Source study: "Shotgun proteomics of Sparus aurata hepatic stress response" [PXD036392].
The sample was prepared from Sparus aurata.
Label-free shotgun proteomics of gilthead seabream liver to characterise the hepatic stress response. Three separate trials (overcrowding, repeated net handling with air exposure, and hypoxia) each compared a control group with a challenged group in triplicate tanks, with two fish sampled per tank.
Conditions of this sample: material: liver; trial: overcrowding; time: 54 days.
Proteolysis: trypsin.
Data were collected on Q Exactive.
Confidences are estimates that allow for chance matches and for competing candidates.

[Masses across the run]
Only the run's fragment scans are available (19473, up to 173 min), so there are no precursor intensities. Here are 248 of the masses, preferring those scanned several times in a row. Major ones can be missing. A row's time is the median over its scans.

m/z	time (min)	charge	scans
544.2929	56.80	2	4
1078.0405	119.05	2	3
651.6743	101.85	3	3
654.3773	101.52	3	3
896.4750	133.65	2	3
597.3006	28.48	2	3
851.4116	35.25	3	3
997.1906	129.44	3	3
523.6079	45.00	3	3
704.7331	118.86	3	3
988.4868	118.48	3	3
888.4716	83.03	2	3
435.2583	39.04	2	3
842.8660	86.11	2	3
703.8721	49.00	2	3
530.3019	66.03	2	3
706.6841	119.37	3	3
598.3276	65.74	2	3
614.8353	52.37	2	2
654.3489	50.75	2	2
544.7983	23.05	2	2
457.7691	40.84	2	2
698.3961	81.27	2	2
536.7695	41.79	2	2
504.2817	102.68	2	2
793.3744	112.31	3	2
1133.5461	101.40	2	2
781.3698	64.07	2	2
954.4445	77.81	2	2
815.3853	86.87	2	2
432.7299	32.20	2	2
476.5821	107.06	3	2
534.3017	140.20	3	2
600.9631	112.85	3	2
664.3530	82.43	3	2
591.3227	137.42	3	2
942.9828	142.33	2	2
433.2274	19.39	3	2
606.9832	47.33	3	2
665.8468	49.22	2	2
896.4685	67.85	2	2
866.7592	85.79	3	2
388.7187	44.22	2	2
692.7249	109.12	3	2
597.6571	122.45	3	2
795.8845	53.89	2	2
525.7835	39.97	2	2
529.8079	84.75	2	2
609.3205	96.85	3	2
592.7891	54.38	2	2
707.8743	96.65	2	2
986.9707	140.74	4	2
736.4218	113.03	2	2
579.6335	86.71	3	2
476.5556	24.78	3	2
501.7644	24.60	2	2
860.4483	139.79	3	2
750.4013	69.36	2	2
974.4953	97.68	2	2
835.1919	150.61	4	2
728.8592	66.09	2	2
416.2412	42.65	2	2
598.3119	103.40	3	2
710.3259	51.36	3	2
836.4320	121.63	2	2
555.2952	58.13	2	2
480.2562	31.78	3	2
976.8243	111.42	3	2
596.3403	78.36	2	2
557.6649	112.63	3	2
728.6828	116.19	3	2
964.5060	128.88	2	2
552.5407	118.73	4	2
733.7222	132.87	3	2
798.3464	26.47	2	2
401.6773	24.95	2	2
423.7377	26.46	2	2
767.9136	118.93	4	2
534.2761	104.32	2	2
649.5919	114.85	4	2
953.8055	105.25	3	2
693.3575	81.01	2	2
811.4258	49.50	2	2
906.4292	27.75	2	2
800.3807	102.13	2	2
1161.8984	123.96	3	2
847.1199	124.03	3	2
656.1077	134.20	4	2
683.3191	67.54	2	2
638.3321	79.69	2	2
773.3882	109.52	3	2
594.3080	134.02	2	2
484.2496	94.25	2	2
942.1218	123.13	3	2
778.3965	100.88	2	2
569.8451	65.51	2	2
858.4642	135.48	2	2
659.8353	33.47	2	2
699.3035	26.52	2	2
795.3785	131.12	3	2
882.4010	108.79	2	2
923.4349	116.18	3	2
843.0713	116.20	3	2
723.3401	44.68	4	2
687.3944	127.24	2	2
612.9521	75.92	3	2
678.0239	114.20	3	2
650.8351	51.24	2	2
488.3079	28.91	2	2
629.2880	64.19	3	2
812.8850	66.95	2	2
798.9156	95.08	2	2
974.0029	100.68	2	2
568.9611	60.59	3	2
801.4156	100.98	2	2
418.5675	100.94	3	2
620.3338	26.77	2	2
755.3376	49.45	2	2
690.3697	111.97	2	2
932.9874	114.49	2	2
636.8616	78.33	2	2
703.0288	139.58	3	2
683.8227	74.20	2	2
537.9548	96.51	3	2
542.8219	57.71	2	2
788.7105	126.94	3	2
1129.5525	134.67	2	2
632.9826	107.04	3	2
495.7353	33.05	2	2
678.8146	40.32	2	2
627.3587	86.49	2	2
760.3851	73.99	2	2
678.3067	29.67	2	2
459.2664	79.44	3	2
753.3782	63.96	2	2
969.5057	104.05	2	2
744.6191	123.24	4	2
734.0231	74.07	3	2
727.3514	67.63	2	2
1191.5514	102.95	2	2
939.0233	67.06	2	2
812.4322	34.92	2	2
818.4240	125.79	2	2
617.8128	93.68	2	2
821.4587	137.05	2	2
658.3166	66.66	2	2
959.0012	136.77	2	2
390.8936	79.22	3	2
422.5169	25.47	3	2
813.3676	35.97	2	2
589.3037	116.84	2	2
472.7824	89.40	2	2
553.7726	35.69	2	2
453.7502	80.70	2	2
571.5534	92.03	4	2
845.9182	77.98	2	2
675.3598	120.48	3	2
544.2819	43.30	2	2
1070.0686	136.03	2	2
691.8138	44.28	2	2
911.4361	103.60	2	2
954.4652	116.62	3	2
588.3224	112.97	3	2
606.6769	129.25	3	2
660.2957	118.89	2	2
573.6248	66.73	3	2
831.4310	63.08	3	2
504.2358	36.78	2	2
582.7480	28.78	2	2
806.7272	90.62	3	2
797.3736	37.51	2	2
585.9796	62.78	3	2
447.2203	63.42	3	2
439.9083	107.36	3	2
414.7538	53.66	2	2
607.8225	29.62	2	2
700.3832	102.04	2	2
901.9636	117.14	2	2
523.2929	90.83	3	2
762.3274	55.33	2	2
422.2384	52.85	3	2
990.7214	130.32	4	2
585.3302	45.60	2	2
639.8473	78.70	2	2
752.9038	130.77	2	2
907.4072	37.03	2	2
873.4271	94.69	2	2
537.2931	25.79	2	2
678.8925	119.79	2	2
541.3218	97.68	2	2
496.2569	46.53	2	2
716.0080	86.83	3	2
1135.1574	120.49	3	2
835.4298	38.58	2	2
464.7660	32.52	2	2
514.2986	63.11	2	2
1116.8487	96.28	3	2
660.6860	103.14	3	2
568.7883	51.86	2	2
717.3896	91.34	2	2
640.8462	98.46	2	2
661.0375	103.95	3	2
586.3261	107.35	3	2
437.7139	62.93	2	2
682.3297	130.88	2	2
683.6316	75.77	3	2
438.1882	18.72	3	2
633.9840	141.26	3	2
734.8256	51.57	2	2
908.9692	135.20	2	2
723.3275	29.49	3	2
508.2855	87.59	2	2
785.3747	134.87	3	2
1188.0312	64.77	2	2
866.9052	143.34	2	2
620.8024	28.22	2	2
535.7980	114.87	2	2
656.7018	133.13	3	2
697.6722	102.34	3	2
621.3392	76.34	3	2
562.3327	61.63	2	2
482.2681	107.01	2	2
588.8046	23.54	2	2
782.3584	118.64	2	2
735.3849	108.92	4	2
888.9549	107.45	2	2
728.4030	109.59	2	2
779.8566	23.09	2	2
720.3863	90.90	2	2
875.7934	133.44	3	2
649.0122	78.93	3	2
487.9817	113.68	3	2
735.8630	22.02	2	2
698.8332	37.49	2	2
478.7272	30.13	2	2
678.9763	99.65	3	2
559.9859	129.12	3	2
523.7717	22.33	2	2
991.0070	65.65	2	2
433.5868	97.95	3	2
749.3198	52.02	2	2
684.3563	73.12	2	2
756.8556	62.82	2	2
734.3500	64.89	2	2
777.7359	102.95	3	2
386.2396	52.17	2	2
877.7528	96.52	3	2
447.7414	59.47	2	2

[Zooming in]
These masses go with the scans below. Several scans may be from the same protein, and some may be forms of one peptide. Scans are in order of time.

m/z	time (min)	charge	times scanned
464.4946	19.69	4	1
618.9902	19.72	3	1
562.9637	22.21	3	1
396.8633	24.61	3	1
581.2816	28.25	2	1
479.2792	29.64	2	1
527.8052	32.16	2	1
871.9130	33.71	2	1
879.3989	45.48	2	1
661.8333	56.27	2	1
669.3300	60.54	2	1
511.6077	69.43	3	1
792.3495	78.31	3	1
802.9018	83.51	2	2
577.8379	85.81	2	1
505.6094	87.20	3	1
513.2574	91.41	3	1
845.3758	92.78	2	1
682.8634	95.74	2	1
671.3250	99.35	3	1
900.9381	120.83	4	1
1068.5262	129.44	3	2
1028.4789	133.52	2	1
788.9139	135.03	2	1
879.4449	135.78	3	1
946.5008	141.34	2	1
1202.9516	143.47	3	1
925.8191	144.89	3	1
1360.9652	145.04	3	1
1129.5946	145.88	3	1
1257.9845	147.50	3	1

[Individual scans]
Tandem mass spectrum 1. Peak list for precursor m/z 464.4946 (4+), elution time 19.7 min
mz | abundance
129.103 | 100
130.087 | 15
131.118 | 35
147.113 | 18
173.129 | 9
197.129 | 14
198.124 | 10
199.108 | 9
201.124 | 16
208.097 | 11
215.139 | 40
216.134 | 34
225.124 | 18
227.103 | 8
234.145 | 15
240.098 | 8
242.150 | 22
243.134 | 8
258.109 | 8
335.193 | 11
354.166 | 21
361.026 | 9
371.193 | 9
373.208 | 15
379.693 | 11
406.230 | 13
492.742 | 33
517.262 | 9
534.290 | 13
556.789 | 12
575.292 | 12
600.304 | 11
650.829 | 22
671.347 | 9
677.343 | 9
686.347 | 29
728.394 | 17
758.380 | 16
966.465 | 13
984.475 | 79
Top candidate: LQELATSKPESHQATSK
Posterior probability: 0.99
Fragment assignments:
ion	m/z
y1-18	129.10
y9	984.48
internal EL-28	215.14
y2-18	216.13
y9(2+)	492.74
y13(2+)	686.35
b2	242.15
y12(2+)	650.83
b3-17	354.17
y1	147.11
b2-17	225.12
y7	758.38
y1-17	130.09
internal LATS	373.21
y2	234.15
y4	406.23
y9-18	966.47
y5	534.29
y10(2+)	556.79
y7(2+)	379.69
y3	335.19
y11(2+)	600.30
y5-17	517.26
y13-18(2+)	677.34
y6	671.35
b3	371.19
internal PE-28	199.11
internal PE	227.10
internal EL	243.13
internal QE	258.11
internal QE-18	240.10

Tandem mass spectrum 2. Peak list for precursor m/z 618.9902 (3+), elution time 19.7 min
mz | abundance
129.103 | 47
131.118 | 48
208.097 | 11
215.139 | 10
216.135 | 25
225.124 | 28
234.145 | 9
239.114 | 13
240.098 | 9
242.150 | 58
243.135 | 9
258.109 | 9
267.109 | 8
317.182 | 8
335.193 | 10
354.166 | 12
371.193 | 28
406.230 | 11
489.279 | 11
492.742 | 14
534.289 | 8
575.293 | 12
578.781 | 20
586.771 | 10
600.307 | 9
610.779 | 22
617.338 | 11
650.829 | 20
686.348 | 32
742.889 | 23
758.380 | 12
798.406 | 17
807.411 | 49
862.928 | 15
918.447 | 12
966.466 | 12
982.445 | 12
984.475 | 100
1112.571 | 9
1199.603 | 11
Same neutral mass as scan 1, at another charge and at about the same time. Shared peaks include that scan's y4, y5, y7, y9, y9(2+), y11(2+), y12(2+) and y13(2+).
Top candidate: LQELATSKPESHQATSK
Posterior probability: 0.99
Fragment assignments:
ion	m/z
y9	984.48
b2	242.15
y15(2+)	807.41
y1-18	129.10
y13(2+)	686.35
b2-17	225.12
b3	371.19
y2-18	216.14
y14(2+)	742.89
y12(2+)	650.83
y15-18(2+)	798.41
y16-17(2+)	862.93
y9(2+)	492.74
y9-18	966.47
b3-17	354.17
y7	758.38
y11	1199.60
y4	406.23
y3	335.19
internal EL-28	215.14
y11(2+)	600.31
y2	234.15
internal QE-18	240.10
y10	1112.57
internal QE	258.11
internal EL	243.14
y5	534.29
y3-18	317.18

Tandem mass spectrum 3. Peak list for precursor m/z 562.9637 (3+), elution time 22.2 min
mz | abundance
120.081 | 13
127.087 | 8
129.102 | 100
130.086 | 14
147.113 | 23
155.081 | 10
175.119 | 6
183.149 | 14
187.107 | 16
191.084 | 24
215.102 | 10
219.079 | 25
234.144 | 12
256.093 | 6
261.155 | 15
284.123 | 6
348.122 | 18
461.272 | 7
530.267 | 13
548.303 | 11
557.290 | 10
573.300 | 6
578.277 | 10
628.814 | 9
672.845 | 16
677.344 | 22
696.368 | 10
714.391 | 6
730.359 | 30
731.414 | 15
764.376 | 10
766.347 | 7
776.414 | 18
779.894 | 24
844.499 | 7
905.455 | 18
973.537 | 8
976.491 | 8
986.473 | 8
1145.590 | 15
Top candidate: KVDAQGDEINRLNSK
Posterior probability: 0.99
Fragment assignments:
ion	m/z
y1-18	129.10
y13(2+)	730.36
y14(2+)	779.89
y1	147.11
y12(2+)	672.85
y10	1145.59
y6	731.41
y1-17	130.09
y2	234.14
precursor-17(3+)	557.29
y11-17(2+)	628.81
y8	973.54
y7	844.50
y4	461.27
y10(2+)	573.30
y6-17	714.39
Probably mixed in: M[Oxidation]AEVESSINK (2+, m/z 562.27): b2 219.08, y2 261.16, b3 348.12, y5 548.30, y6 677.34, y7 776.41, y8 905.46, y9 976.49

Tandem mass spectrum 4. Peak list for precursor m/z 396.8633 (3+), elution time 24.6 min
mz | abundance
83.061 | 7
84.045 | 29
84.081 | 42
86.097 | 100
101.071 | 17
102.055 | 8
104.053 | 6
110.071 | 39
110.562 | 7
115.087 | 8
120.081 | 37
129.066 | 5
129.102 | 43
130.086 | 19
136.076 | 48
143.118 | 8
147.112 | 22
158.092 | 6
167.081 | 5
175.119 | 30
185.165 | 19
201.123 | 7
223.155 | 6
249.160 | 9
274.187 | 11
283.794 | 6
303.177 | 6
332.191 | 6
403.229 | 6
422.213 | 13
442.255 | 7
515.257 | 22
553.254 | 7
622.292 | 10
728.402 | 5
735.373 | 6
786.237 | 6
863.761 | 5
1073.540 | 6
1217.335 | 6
Top candidate: TTNHLDGFQR
Posterior probability: 0.90
Fragment assignments:
ion	m/z
imm(L/I)	86.10
imm(H)	110.07
imm(F)	120.08
y1	175.12
imm(Q-17)	84.05
imm(Q)	101.07
y5	622.29
y6	735.37
y1-17	158.09
y2	303.18

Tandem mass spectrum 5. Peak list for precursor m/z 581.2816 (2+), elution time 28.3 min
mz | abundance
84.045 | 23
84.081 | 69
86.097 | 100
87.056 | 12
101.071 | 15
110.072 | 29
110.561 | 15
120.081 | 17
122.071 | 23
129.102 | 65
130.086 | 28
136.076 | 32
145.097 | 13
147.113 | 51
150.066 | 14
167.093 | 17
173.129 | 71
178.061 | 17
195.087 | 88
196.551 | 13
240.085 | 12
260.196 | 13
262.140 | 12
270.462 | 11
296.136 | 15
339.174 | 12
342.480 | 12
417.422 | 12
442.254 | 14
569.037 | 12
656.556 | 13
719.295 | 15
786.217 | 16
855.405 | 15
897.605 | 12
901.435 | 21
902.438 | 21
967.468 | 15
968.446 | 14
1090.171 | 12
Top candidate: GHTFTDQLDK
Posterior probability: 0.90
Fragment assignments:
ion	m/z
imm(L/I)	86.10
b2	195.09
imm(K-17)	84.08
y1-18	129.10
y1	147.11
imm(H)	110.07
y1-17	130.09
imm(Q-17)	84.05
imm(F)	120.08
a2	167.09
y8	967.47
imm(Q)	101.07
b3	296.14
y2	262.14

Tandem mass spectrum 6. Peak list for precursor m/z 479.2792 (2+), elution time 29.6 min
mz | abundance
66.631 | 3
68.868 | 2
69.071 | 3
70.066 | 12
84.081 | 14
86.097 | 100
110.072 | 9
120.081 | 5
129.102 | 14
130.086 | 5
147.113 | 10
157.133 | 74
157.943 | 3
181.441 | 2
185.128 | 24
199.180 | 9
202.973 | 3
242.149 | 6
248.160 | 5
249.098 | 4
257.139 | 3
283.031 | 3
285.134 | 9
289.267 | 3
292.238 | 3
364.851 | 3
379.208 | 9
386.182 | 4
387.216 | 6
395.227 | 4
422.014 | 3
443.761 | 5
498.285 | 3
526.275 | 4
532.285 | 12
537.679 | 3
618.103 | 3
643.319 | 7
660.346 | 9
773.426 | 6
Top candidate: ALIQHFTK
Posterior probability: 0.99
Fragment assignments:
ion	m/z
imm(L/I)	86.10
a2	157.13
b2	185.13
y1-18	129.10
imm(K-17)	84.08
y4	532.29
y1	147.11
internal HF	285.13
internal IQH	379.21
y5	660.35
imm(H)	110.07
y5-17	643.32
internal IQ	242.15
y6	773.43
y6(2+)	387.22
y1-17	130.09
y2	248.16
y7(2+)	443.76
imm(F)	120.08
internal HFT	386.18
y3	395.23
internal IQHF	526.28
internal HF-28	257.14

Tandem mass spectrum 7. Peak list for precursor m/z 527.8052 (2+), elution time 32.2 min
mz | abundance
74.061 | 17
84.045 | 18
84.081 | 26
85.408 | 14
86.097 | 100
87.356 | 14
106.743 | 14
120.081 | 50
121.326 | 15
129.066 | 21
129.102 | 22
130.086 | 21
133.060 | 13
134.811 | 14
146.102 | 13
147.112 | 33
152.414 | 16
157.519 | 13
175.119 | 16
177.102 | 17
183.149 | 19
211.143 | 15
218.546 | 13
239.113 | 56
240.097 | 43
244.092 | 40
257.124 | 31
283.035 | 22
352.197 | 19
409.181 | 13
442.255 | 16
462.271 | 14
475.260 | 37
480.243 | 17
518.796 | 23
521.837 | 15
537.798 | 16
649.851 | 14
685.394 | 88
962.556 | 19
Top candidate: QQIPITAQR
Posterior probability: 0.95
Fragment assignments:
ion	m/z
imm(L/I)	86.10
y6	685.39
b2-18	239.11
b2-17	240.10
y4	475.26
b2	257.12
precursor-18(2+)	518.80
internal IP-28	183.15
b3-18	352.20
imm(Q-17)	84.05
imm(T)	74.06
y1	175.12
internal IP	211.14

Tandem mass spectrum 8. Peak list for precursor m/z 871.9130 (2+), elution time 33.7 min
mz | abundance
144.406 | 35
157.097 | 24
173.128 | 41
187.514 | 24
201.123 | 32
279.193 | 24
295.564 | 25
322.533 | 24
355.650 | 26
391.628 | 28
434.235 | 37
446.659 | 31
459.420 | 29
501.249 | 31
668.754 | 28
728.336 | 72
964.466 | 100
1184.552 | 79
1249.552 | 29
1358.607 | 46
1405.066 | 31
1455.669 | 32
Top candidate: TVSPSSGYSSQEVASTR
Posterior probability: 0.90
Fragment assignments:
ion	m/z
y9	964.47
y11	1184.55
y14(2+)	728.34
y13	1358.61
a2	173.13
y4	434.24
b2	201.12
y14	1455.67

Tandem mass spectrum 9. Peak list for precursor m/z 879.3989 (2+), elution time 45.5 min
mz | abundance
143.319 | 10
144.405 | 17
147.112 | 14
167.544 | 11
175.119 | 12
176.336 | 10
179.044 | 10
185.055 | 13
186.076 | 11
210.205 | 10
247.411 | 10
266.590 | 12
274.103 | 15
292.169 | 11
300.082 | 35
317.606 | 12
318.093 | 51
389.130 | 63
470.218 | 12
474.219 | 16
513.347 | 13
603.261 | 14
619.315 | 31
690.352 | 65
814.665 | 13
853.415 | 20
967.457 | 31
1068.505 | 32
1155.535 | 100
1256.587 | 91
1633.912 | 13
Top candidate: DSDALTSTNYASQTQR
Posterior probability: 0.99
Fragment assignments:
ion	m/z
y10	1155.54
y11	1256.59
y6	690.35
b4	389.13
b3	318.09
b3-18	300.08
y9	1068.51
y8	967.46
y5	619.32
y7	853.42
internal SDA	274.10
b6	603.26
b2-18	185.06
y1	175.12

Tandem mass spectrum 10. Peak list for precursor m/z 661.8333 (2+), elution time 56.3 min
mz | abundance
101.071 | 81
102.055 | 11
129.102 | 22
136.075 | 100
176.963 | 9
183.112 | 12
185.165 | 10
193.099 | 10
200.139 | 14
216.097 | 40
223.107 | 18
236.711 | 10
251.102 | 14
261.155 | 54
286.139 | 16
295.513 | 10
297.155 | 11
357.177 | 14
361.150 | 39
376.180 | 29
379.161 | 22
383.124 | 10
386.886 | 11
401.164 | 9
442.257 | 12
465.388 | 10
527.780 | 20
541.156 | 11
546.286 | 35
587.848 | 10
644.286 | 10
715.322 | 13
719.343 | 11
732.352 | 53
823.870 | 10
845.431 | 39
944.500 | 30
Top candidate: TEFLLNTDQNK
Posterior probability: 0.50
Fragment assignments:
ion	m/z
imm(Q)	101.07
y2	261.16
y1-18	129.10
imm(E)	102.06
y6	719.34

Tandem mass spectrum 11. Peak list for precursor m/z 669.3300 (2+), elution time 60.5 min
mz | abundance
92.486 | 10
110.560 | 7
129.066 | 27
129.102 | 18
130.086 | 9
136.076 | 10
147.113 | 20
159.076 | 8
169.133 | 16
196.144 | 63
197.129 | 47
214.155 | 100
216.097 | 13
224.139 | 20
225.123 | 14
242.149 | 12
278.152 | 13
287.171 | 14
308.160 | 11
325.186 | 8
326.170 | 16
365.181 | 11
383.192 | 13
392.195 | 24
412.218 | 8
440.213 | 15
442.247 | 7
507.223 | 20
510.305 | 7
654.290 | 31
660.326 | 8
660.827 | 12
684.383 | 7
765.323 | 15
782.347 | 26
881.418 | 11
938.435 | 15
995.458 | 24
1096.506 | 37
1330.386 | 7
Top candidate: QITGGVQFDNMK
Posterior probability: 0.99
Fragment assignments:
ion	m/z
a2	214.16
y10	1096.51
y5	654.29
y6	782.35
y9	995.46
y3	392.20
y1	147.11
b2-18	224.14
y4	507.22
y1-18	129.10
b3-17	326.17
b5-17	440.21
y6-17	765.32
y8	938.44
b2-17	225.12
internal TGG	216.10
b4-17	383.19
y2	278.15
b2	242.15
precursor-18(2+)+i	660.83
y7	881.42
y1-17	130.09
b3-18	325.19
precursor-18(2+)	660.33
internal TG	159.08

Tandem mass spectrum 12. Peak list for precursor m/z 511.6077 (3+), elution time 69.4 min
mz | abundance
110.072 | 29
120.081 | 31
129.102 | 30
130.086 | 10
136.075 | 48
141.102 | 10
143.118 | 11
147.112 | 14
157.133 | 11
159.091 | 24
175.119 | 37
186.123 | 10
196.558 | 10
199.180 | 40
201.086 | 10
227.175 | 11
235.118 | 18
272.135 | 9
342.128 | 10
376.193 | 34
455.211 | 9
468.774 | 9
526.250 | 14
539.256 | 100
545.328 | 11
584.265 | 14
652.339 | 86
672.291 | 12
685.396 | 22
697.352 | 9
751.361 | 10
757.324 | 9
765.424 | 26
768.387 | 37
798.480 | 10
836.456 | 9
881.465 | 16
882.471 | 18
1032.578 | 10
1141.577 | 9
Top candidate: KNPEDLAILYSNR
Posterior probability: 0.99
Fragment assignments:
ion	m/z
y4	539.26
y5	652.34
imm(Y)	136.08
internal IL-28	199.18
b7	768.39
y1	175.12
y3	376.19
y6	765.42
b8+i	882.47
b8	881.47
internal PEDLA	526.25
b5	584.27
internal IL	227.18
internal PED	342.13
b7-17	751.36
y2-17	272.14
y7	836.46
internal PEDL	455.21
b6	697.35

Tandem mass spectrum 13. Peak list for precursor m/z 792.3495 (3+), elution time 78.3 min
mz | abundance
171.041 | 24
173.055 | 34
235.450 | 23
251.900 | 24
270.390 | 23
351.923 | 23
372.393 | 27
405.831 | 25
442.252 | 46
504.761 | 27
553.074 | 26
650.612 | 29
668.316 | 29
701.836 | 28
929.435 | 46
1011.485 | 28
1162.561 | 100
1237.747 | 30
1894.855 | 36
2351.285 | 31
Top candidate: DGESEPGEFQHPAEGGWVYQR
Posterior probability: 0.60
Fragment assignments:
ion	m/z
y10	1162.56
y16(2+)	929.44
b2	173.06

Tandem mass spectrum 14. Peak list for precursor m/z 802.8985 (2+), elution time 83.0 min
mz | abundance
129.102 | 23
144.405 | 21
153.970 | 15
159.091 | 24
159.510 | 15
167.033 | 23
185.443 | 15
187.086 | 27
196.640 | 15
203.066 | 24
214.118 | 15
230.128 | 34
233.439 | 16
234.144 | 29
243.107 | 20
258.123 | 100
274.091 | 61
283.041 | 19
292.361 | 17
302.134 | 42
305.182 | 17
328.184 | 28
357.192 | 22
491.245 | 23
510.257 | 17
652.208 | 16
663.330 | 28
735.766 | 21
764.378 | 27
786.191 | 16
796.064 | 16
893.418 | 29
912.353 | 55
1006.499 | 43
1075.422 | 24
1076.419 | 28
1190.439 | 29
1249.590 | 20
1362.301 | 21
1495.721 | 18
Top candidate: AWVNQLETATGEASK
Posterior probability: 0.99
Fragment assignments:
ion	m/z
b2	258.12
y10	1006.50
internal ETA	302.13
a2	230.13
y9	893.42
y2	234.14
y7	663.33
y8	764.38
imm(W)	159.09
y5	491.25
y1-18	129.10
b3	357.19
y3	305.18

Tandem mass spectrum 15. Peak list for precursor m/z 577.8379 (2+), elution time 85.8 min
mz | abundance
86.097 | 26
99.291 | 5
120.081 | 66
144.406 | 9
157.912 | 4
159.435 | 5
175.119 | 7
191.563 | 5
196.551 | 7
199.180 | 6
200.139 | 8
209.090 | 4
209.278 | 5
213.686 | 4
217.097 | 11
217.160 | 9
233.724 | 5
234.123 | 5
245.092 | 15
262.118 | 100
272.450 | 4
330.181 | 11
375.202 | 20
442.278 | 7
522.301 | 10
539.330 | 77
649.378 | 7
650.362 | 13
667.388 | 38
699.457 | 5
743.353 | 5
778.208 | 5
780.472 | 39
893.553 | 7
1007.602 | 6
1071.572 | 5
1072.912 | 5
Top candidate: FNIIQPGPIR
Posterior probability: 0.99
Fragment assignments:
ion	m/z
b2	262.12
y5	539.33
imm(F)	120.08
y7	780.47
y6	667.39
imm(L/I)	86.10
b3	375.20
b2-17	245.09
y6-17	650.36
y5-17	522.30
y4	442.28
y1	175.12
y8	893.55
y9	1007.60
a2	234.12

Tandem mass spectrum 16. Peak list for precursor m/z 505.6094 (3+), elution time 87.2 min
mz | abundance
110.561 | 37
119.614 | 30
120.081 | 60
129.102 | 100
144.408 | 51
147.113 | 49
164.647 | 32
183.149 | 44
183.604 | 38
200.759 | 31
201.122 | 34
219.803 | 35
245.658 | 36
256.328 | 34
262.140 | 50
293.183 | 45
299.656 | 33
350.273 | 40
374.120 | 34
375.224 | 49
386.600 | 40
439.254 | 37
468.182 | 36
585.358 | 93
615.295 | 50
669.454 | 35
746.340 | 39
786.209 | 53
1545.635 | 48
Top candidate: LKDEEMLAPILDK
Posterior probability: 0.99
Fragment assignments:
ion	m/z
y1-18	129.10
y5	585.36
b5	615.30
y2	262.14
y1	147.11
y3	375.22
y5(2+)	293.18
b6	746.34
internal PILD	439.25
internal DEE	374.12

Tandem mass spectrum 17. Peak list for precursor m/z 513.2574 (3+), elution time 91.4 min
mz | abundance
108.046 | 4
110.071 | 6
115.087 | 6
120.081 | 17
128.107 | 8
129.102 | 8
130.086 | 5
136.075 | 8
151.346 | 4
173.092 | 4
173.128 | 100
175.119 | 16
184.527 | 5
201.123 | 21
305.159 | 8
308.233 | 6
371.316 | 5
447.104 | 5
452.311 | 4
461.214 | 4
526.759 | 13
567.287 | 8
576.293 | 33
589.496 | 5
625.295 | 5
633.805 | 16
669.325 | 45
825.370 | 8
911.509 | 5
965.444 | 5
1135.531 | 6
Top candidate: SLADVAREEASSFR
Posterior probability: 0.99
Fragment assignments:
ion	m/z
a2	173.13
y12(2+)	669.33
y10(2+)	576.29
b2	201.12
imm(F)	120.08
y1	175.12
y11(2+)	633.81
y9(2+)	526.76
y7	825.37
y5	567.29
y2-17	305.16
y11-17(2+)	625.30

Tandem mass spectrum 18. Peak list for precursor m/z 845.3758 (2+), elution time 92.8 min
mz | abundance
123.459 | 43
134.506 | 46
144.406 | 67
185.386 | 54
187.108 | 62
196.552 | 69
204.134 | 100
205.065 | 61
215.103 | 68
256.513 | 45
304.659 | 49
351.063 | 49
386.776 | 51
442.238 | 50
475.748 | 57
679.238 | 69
Top candidate: GM[Oxidation]SNDDAMSAYITLGK
Posterior probability: 0.40
Alternative assignments: GMSNDDAM[Oxidation]SAYITLGK (0.20)
Fragment assignments (first sequence):
ion	m/z
y2	204.13
y2-17	187.11
b2	205.07

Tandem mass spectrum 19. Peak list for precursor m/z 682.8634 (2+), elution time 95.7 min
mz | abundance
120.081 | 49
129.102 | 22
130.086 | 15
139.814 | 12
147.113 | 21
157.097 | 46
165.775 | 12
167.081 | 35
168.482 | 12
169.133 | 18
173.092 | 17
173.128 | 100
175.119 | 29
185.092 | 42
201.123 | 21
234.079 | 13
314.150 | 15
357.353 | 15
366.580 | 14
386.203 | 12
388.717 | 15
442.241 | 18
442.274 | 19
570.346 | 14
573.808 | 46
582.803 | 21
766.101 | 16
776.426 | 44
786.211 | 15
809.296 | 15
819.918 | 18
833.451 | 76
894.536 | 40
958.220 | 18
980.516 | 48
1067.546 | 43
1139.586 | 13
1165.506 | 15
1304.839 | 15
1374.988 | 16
Top candidate: SLPSFGPYLQQK
Posterior probability: 0.99
Fragment assignments:
ion	m/z
a2	173.13
y7	833.45
imm(F)	120.08
y8	980.52
internal PS-28	157.10
y6	776.43
y9	1067.55
internal PS	185.09
internal PS-18	167.08
y1-18	129.10
b2	201.12
y10(2+)	582.80
y1	147.11
y6(2+)	388.72
y1-17	130.09
y3-17	386.20

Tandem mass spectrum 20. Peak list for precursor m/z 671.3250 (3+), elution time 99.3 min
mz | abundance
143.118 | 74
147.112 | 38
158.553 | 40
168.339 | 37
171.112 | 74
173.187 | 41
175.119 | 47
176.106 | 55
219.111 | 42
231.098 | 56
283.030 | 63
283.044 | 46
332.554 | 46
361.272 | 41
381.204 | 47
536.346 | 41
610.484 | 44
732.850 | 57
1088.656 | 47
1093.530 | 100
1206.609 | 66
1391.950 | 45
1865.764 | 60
Top candidate: VAFTEEEISNMRSELEK
Posterior probability: 0.90
Fragment assignments:
ion	m/z
y9	1093.53
b2	171.11
a2	143.12
y10	1206.61
y12(2+)	732.85
y1	147.11

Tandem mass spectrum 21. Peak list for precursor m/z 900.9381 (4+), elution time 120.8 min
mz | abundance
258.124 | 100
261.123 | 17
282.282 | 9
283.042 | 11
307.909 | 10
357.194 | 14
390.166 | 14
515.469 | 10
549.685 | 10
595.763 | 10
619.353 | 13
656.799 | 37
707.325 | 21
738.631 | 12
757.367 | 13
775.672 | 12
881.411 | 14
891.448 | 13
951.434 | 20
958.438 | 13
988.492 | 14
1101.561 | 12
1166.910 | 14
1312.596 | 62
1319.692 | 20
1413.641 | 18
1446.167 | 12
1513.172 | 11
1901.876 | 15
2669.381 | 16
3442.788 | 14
Top candidate: AWVNQLETATGEASKLPYEVTPEQAMSHEEVR
Posterior probability: 0.60
Fragment assignments:
ion	m/z
b2	258.12
y11	1312.60
y11(2+)	656.80
y12(2+)	707.33
y16(2+)	951.43
y12	1413.64
internal PY	261.12
y16	1901.88
b3	357.19
internal PYE	390.17
y8	958.44

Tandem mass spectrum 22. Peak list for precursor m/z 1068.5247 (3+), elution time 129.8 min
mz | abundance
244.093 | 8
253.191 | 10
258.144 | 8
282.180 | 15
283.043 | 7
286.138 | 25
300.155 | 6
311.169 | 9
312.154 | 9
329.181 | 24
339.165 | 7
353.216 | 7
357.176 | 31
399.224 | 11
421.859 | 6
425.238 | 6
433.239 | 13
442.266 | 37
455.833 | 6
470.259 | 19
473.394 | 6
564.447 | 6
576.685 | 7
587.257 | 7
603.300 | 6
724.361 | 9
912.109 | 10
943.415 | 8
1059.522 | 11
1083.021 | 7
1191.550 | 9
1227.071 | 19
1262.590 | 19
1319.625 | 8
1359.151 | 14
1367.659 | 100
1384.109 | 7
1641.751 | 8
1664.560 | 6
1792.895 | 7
Top candidate: LADGLPLAASMQEDEQLGRDLQQYQSQAK
Posterior probability: 0.90
Fragment assignments:
ion	m/z
y24(2+)	1367.66
a5	442.27
b4	357.18
internal DGL	286.14
y3-17	329.18
y22(2+)	1262.59
b5	470.26
y21(2+)	1227.07
internal PLA	282.18
y24-17(2+)	1359.15
y4	433.24
y6	724.36
y20(2+)	1191.55
internal ADG	244.09
b4-18	339.17
internal PLAA	353.22
b3	300.16

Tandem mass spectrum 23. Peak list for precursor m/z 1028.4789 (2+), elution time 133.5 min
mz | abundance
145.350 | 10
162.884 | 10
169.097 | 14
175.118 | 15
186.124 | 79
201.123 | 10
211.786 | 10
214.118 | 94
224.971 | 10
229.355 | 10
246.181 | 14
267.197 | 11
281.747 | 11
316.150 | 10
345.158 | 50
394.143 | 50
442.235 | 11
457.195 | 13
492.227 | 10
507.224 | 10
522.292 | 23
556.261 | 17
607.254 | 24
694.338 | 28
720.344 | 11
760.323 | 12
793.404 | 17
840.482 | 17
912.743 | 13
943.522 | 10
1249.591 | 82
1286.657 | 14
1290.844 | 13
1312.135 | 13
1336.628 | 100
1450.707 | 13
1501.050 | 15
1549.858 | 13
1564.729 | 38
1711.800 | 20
Top candidate: NVMFDISPTEEVGDFEVK
Posterior probability: 0.99
Fragment assignments:
ion	m/z
y12	1336.63
b2	214.12
y11	1249.59
a2	186.12
b3	345.16
internal MFD	394.14
y14	1564.73
y6	694.34
b5	607.25
y4	522.29
y15	1711.80
internal PTEEV	556.26
y7	793.40
y2	246.18
internal PTEE	457.20
b6	720.34
internal MFDI	507.22
internal IS	201.12
b4	492.23
internal DIS	316.15

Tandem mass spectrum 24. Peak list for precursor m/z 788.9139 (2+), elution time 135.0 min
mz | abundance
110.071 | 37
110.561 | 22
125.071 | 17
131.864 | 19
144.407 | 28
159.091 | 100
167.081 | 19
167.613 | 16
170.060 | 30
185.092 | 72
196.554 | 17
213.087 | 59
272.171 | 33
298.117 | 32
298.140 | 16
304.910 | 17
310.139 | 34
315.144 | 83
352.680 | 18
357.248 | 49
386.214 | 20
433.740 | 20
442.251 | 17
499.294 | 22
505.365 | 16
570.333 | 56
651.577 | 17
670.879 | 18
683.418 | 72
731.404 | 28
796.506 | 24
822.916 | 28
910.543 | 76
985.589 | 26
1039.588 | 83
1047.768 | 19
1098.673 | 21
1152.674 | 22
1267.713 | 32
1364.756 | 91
Top candidate: DPPDIENILALNPR
Posterior probability: 0.90
Fragment assignments:
ion	m/z
y12	1364.76
y9	1039.59
y8	910.54
y6	683.42
a2	185.09
b2	213.09
y5	570.33
b3	310.14
y2	272.17
y13(2+)	731.40
y7	796.51
y10	1152.67
y4	499.29
y3	386.21

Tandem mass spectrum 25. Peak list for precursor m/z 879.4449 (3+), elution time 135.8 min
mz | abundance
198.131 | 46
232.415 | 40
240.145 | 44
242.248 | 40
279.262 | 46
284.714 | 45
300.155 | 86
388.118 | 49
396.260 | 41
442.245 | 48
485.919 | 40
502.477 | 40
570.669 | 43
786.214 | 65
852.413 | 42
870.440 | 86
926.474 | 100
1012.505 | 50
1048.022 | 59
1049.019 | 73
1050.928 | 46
Top candidate: GLELEAGDLPPQMSLNDWPELRR
Posterior probability: 0.60
Fragment assignments:
ion	m/z
y15(2+)	926.47
b3	300.16
y18(2+)	1048.02
y17(2+)	1012.51

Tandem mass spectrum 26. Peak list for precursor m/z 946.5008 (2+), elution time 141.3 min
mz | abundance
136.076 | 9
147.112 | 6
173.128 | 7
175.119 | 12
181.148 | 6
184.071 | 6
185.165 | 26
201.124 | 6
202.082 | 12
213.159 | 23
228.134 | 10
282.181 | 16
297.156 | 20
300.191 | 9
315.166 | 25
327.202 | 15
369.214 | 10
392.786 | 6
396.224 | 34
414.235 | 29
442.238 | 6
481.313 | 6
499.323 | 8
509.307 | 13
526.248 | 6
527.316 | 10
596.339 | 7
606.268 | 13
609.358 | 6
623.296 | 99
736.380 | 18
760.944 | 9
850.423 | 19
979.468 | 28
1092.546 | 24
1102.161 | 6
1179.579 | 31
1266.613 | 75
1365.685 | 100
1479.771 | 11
Top candidate: VLNSIVSSLENIPYGMR
Posterior probability: 0.99
Fragment assignments:
ion	m/z
y12	1365.69
y5	623.30
y11	1266.61
b4-18	396.22
y10	1179.58
b4	414.24
y8	979.47
a2	185.17
internal LNS	315.17
y9	1092.55
b2	213.16
internal LNS-18	297.16
y7	850.42
y6	736.38
internal SIV-18	282.18
b3	327.20
y5-17	606.27
b5-18	509.31
y1	175.12
internal NS	202.08
b5	527.32
internal LN	228.13
internal SIV	300.19
imm(Y)	136.08
a5	499.32
internal SI-28	173.13
y4	526.25
internal SI	201.12
internal NS-18	184.07
b6-17	609.36

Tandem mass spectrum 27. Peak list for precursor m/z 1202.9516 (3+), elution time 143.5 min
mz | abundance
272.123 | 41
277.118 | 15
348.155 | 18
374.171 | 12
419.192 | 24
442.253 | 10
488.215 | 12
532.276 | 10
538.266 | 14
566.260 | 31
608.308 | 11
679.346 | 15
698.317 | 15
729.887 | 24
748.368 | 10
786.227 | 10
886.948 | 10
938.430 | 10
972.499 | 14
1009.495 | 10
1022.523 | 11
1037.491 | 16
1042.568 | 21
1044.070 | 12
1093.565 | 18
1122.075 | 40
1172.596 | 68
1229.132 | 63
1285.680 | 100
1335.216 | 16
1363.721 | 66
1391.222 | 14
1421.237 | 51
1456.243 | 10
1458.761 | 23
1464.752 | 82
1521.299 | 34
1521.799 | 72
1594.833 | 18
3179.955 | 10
Top candidate: AAEFFLSDGVIITGAATGLQADQQELREVSQSVR
Posterior probability: 0.90
Fragment assignments:
ion	m/z
y24(2+)	1285.68
y28(2+)	1464.75
y29(2+)+i	1521.80
y22(2+)	1172.60
y26(2+)	1363.72
y23(2+)	1229.13
y27(2+)	1421.24
b3	272.12
y21(2+)	1122.08
y29(2+)	1521.30
b5	566.26
b4	419.19
y12(2+)	729.89
y12	1458.76
y30(2+)	1594.83
y20(2+)	1093.57
internal AEF	348.16
y25(2+)	1335.22
b10	1037.49
b6	679.35
internal EF	277.12
a5	538.27
y18(2+)	1022.52
b7-18	748.37
y28-17(2+)	1456.24
a10	1009.50
b9	938.43
y15(2+)	886.95

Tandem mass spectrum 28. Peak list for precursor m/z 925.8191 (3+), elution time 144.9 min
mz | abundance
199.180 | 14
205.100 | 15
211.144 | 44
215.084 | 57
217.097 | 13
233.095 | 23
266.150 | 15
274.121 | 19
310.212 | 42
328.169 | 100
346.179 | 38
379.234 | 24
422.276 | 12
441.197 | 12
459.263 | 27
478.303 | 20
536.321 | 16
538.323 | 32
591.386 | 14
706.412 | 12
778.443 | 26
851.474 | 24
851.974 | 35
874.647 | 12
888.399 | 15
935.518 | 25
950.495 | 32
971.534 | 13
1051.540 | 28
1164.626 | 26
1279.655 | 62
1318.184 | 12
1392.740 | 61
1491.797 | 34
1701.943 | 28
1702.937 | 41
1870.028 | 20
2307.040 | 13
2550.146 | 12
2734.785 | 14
Top candidate: MTLLC[Carbamidomethyl]ESAPAPLVLDLTGDLENFKK
Posterior probability: 0.99
Fragment assignments:
ion	m/z
b3-18	328.17
y11	1279.66
y12	1392.74
b2-18	215.08
internal PL	211.14
internal PLV	310.21
y15+i	1702.94
b3	346.18
y15(2+)+i	851.97
y13	1491.80
internal PLVLD	538.32
y8	950.50
y9	1051.54
y15	1701.94
b4	459.26
y10	1164.63
y6	778.44
y17(2+)	935.52
internal PAPL	379.23
y15(2+)	851.47
b2	233.10
y17	1870.03
internal PAPLV	478.30
internal LC[Carbamidomethyl]	274.12
y4	536.32
internal PAP	266.15
b8-18	888.40
a2	205.10
internal PAPLVL	591.39
y3	422.28

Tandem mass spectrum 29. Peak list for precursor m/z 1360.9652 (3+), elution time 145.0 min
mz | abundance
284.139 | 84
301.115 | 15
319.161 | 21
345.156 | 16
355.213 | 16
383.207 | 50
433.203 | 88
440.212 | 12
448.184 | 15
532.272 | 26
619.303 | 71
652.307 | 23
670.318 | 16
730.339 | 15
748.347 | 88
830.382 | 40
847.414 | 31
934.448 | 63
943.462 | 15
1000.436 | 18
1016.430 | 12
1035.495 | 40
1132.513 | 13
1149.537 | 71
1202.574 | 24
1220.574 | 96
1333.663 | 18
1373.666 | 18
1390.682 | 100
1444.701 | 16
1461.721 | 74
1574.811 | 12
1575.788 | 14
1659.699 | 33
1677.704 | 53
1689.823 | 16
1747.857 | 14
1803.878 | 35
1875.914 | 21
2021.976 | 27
Top candidate: WGTPEVNTDTMQTSEPWVFAGGDIAGLANTSVESVNDGK
Posterior probability: 0.99
Fragment assignments:
ion	m/z
y14	1390.68
y12	1220.57
y4	433.20
y7	748.35
internal PW	284.14
y15	1461.72
y6	619.30
y11	1149.54
y9	934.45
b15	1677.70
internal PWV	383.21
y8-17	830.38
y10	1035.50
y19	1803.88
b15-18	1659.70
y8	847.41
y21	2021.98
y5	532.27
b6-18	652.31
y3	319.16
y13	1333.66
b9	1000.44
y15-17	1444.70
y17	1689.82
b6	670.32
b3	345.16
internal MQTS	448.18
y7-18	730.34
internal AGGD	301.12
y11-17	1132.51
y16	1574.81
internal PEVN	440.21

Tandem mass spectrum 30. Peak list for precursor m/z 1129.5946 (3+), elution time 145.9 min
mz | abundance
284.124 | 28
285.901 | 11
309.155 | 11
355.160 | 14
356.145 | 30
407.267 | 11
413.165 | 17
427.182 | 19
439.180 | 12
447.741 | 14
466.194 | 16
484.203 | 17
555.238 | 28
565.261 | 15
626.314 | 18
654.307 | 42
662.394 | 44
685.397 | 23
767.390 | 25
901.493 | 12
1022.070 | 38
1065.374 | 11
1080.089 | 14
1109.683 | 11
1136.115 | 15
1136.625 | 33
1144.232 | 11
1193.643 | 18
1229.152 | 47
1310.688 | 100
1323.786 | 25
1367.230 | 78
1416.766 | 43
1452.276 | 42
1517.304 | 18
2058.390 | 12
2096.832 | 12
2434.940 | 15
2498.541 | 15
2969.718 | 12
Top candidate: AGPEEAVIYADIDLQYLSDIRQQIPITAQR
Posterior probability: 0.90
Fragment assignments:
ion	m/z
y22(2+)	1310.69
y23(2+)	1367.23
y21(2+)	1229.15
y11(2+)	662.39
y24(2+)	1416.77
y25(2+)	1452.28
b7	654.31
y17(2+)	1022.07
y19(2+)+i	1136.63
internal PEE	356.15
internal GPE	284.12
b6	555.24
b8	767.39
y11	1323.79
y6	685.40
internal PEEA	427.18
y20(2+)	1193.64
a7	626.31
b5	484.20
internal GPEE	413.17
b5-18	466.19
y19(2+)	1136.12
b4	355.16
y15(2+)	901.49

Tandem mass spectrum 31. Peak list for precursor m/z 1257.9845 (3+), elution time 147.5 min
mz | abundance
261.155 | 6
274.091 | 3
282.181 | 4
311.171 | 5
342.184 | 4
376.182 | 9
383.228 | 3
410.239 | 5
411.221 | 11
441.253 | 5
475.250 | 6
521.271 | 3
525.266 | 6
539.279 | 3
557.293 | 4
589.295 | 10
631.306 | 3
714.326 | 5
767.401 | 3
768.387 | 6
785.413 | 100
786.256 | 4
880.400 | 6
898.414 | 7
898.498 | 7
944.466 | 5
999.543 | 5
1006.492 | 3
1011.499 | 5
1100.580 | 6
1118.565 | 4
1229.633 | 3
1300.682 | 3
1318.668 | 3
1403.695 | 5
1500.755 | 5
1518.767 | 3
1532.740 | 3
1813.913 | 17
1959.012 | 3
Top candidate: VTSSLSPEGFLTVEAPLMVPALESSETTIPVNVDNK
Posterior probability: 0.90
Fragment assignments:
ion	m/z
y7	785.41
y17	1813.91
internal EAPL	411.22
y5	589.30
y3	376.18
y8	898.50
y7-17	768.39
y2	261.16
y4	475.25
internal PVNVD	525.27
internal PVNV	410.24
internal PLMV	441.25
internal PVN	311.17
y13	1403.70
b15-18	1500.76
y9	999.54
internal PLM	342.18
b11	1118.57
internal APL	282.18
b6-18	557.29
y7-18	767.40
b19	1959.01
b15	1518.77
b13-18	1300.68
y11	1229.63
y14	1532.74

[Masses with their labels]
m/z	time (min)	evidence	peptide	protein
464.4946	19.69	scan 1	LQELATSKPESHQATSK	FASN
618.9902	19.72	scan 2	LQELATSKPESHQATSK	FASN
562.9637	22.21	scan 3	KVDAQGDEINRLNSK	calcoco2
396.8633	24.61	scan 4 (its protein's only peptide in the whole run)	TTNHLDGFQR	SACM1L (rests on one peptide)
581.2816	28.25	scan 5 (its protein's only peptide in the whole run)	GHTFTDQLDK	MMAB (rests on one peptide)
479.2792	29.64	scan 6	ALIQHFTK	HOGA1
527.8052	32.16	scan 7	QQIPITAQR	NIT2
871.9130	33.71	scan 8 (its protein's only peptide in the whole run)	TVSPSSGYSSQEVASTR	Proteoglycan 4-like (A0A671XEP0) (rests on one peptide)
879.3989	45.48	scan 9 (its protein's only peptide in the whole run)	DSDALTSTNYASQTQR	Multiple inositol polyphosphate phosphatase 1 (A0A671WVJ6) (rests on one peptide)
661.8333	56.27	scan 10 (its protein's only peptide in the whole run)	TEFLLNTDQNK (only a guess)	VWFA domain-containing protein (A0A671U663), if the peptide is right (rests on one peptide)
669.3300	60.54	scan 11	QITGGVQFDNMK	Sulfotransferase (A0A671VKQ3)
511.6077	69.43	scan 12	KNPEDLAILYSNR	tomm34
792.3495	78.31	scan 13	DGESEPGEFQHPAEGGWVYQR (uncertain)	PNPO, if the peptide is right
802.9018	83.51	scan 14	AWVNQLETATGEASK	IQGAP2
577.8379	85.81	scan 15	FNIIQPGPIR	DECR1
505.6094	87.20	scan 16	LKDEEMLAPILDK	Obg-like ATPase 1 (A0A671YQK5)
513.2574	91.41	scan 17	SLADVAREEASSFR	PSMA3
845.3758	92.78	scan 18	GM[Oxidation]SNDDAMSAYITLGK (only a guess)	ACBD7, if the peptide is right
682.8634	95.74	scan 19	SLPSFGPYLQQK	DPYD
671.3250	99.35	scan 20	VAFTEEEISNMRSELEK	IQGAP2
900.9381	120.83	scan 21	AWVNQLETATGEASKLPYEVTPEQAMSHEEVR (uncertain)	IQGAP2, if the peptide is right
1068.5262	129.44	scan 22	LADGLPLAASMQEDEQLGRDLQQYQSQAK	SEC22B
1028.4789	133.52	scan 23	NVMFDISPTEEVGDFEVK	IQGAP2
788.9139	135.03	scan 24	DPPDIENILALNPR	DPYD
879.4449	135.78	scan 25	GLELEAGDLPPQMSLNDWPELRR (uncertain)	AMACR, if the peptide is right
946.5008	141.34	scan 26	VLNSIVSSLENIPYGMR	IQGAP2
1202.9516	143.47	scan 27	AAEFFLSDGVIITGAATGLQADQQELREVSQSVR	Zgc:162297 (A0A671U2T2)
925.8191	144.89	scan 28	MTLLC[Carbamidomethyl]ESAPAPLVLDLTGDLENFKK	ARHGDIA
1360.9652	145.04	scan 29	WGTPEVNTDTMQTSEPWVFAGGDIAGLANTSVESVNDGK	DPYD
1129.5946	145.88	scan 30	AGPEEAVIYADIDLQYLSDIRQQIPITAQR	NIT2
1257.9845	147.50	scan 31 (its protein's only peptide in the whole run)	VTSSLSPEGFLTVEAPLMVPALESSETTIPVNVDNK	HSPB1 (rests on one peptide)

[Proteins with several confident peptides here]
- Scans 7 and 30: 2 peptides of omega-amidase (NIT2, A0A671VY50). These scans cover residues 242-271 of its 286 residues.
- Scans 14, 20, 23 and 26: 4 peptides of IQ motif containing GTPase activating protein 2 (IQGAP2, A0A671TM12). These scans cover residues 182-198, 1099-1113, 1147-1163 and 1592-1609 of its 1662 residues. Scan 21 may belong here too.
- Scans 19, 24 and 29: 3 peptides of Dihydropyrimidine dehydrogenase [NADP(+)] (DPYD, A0A671UTQ1). These scans cover residues 5-18, 456-494 and 871-882 of its 1020 residues.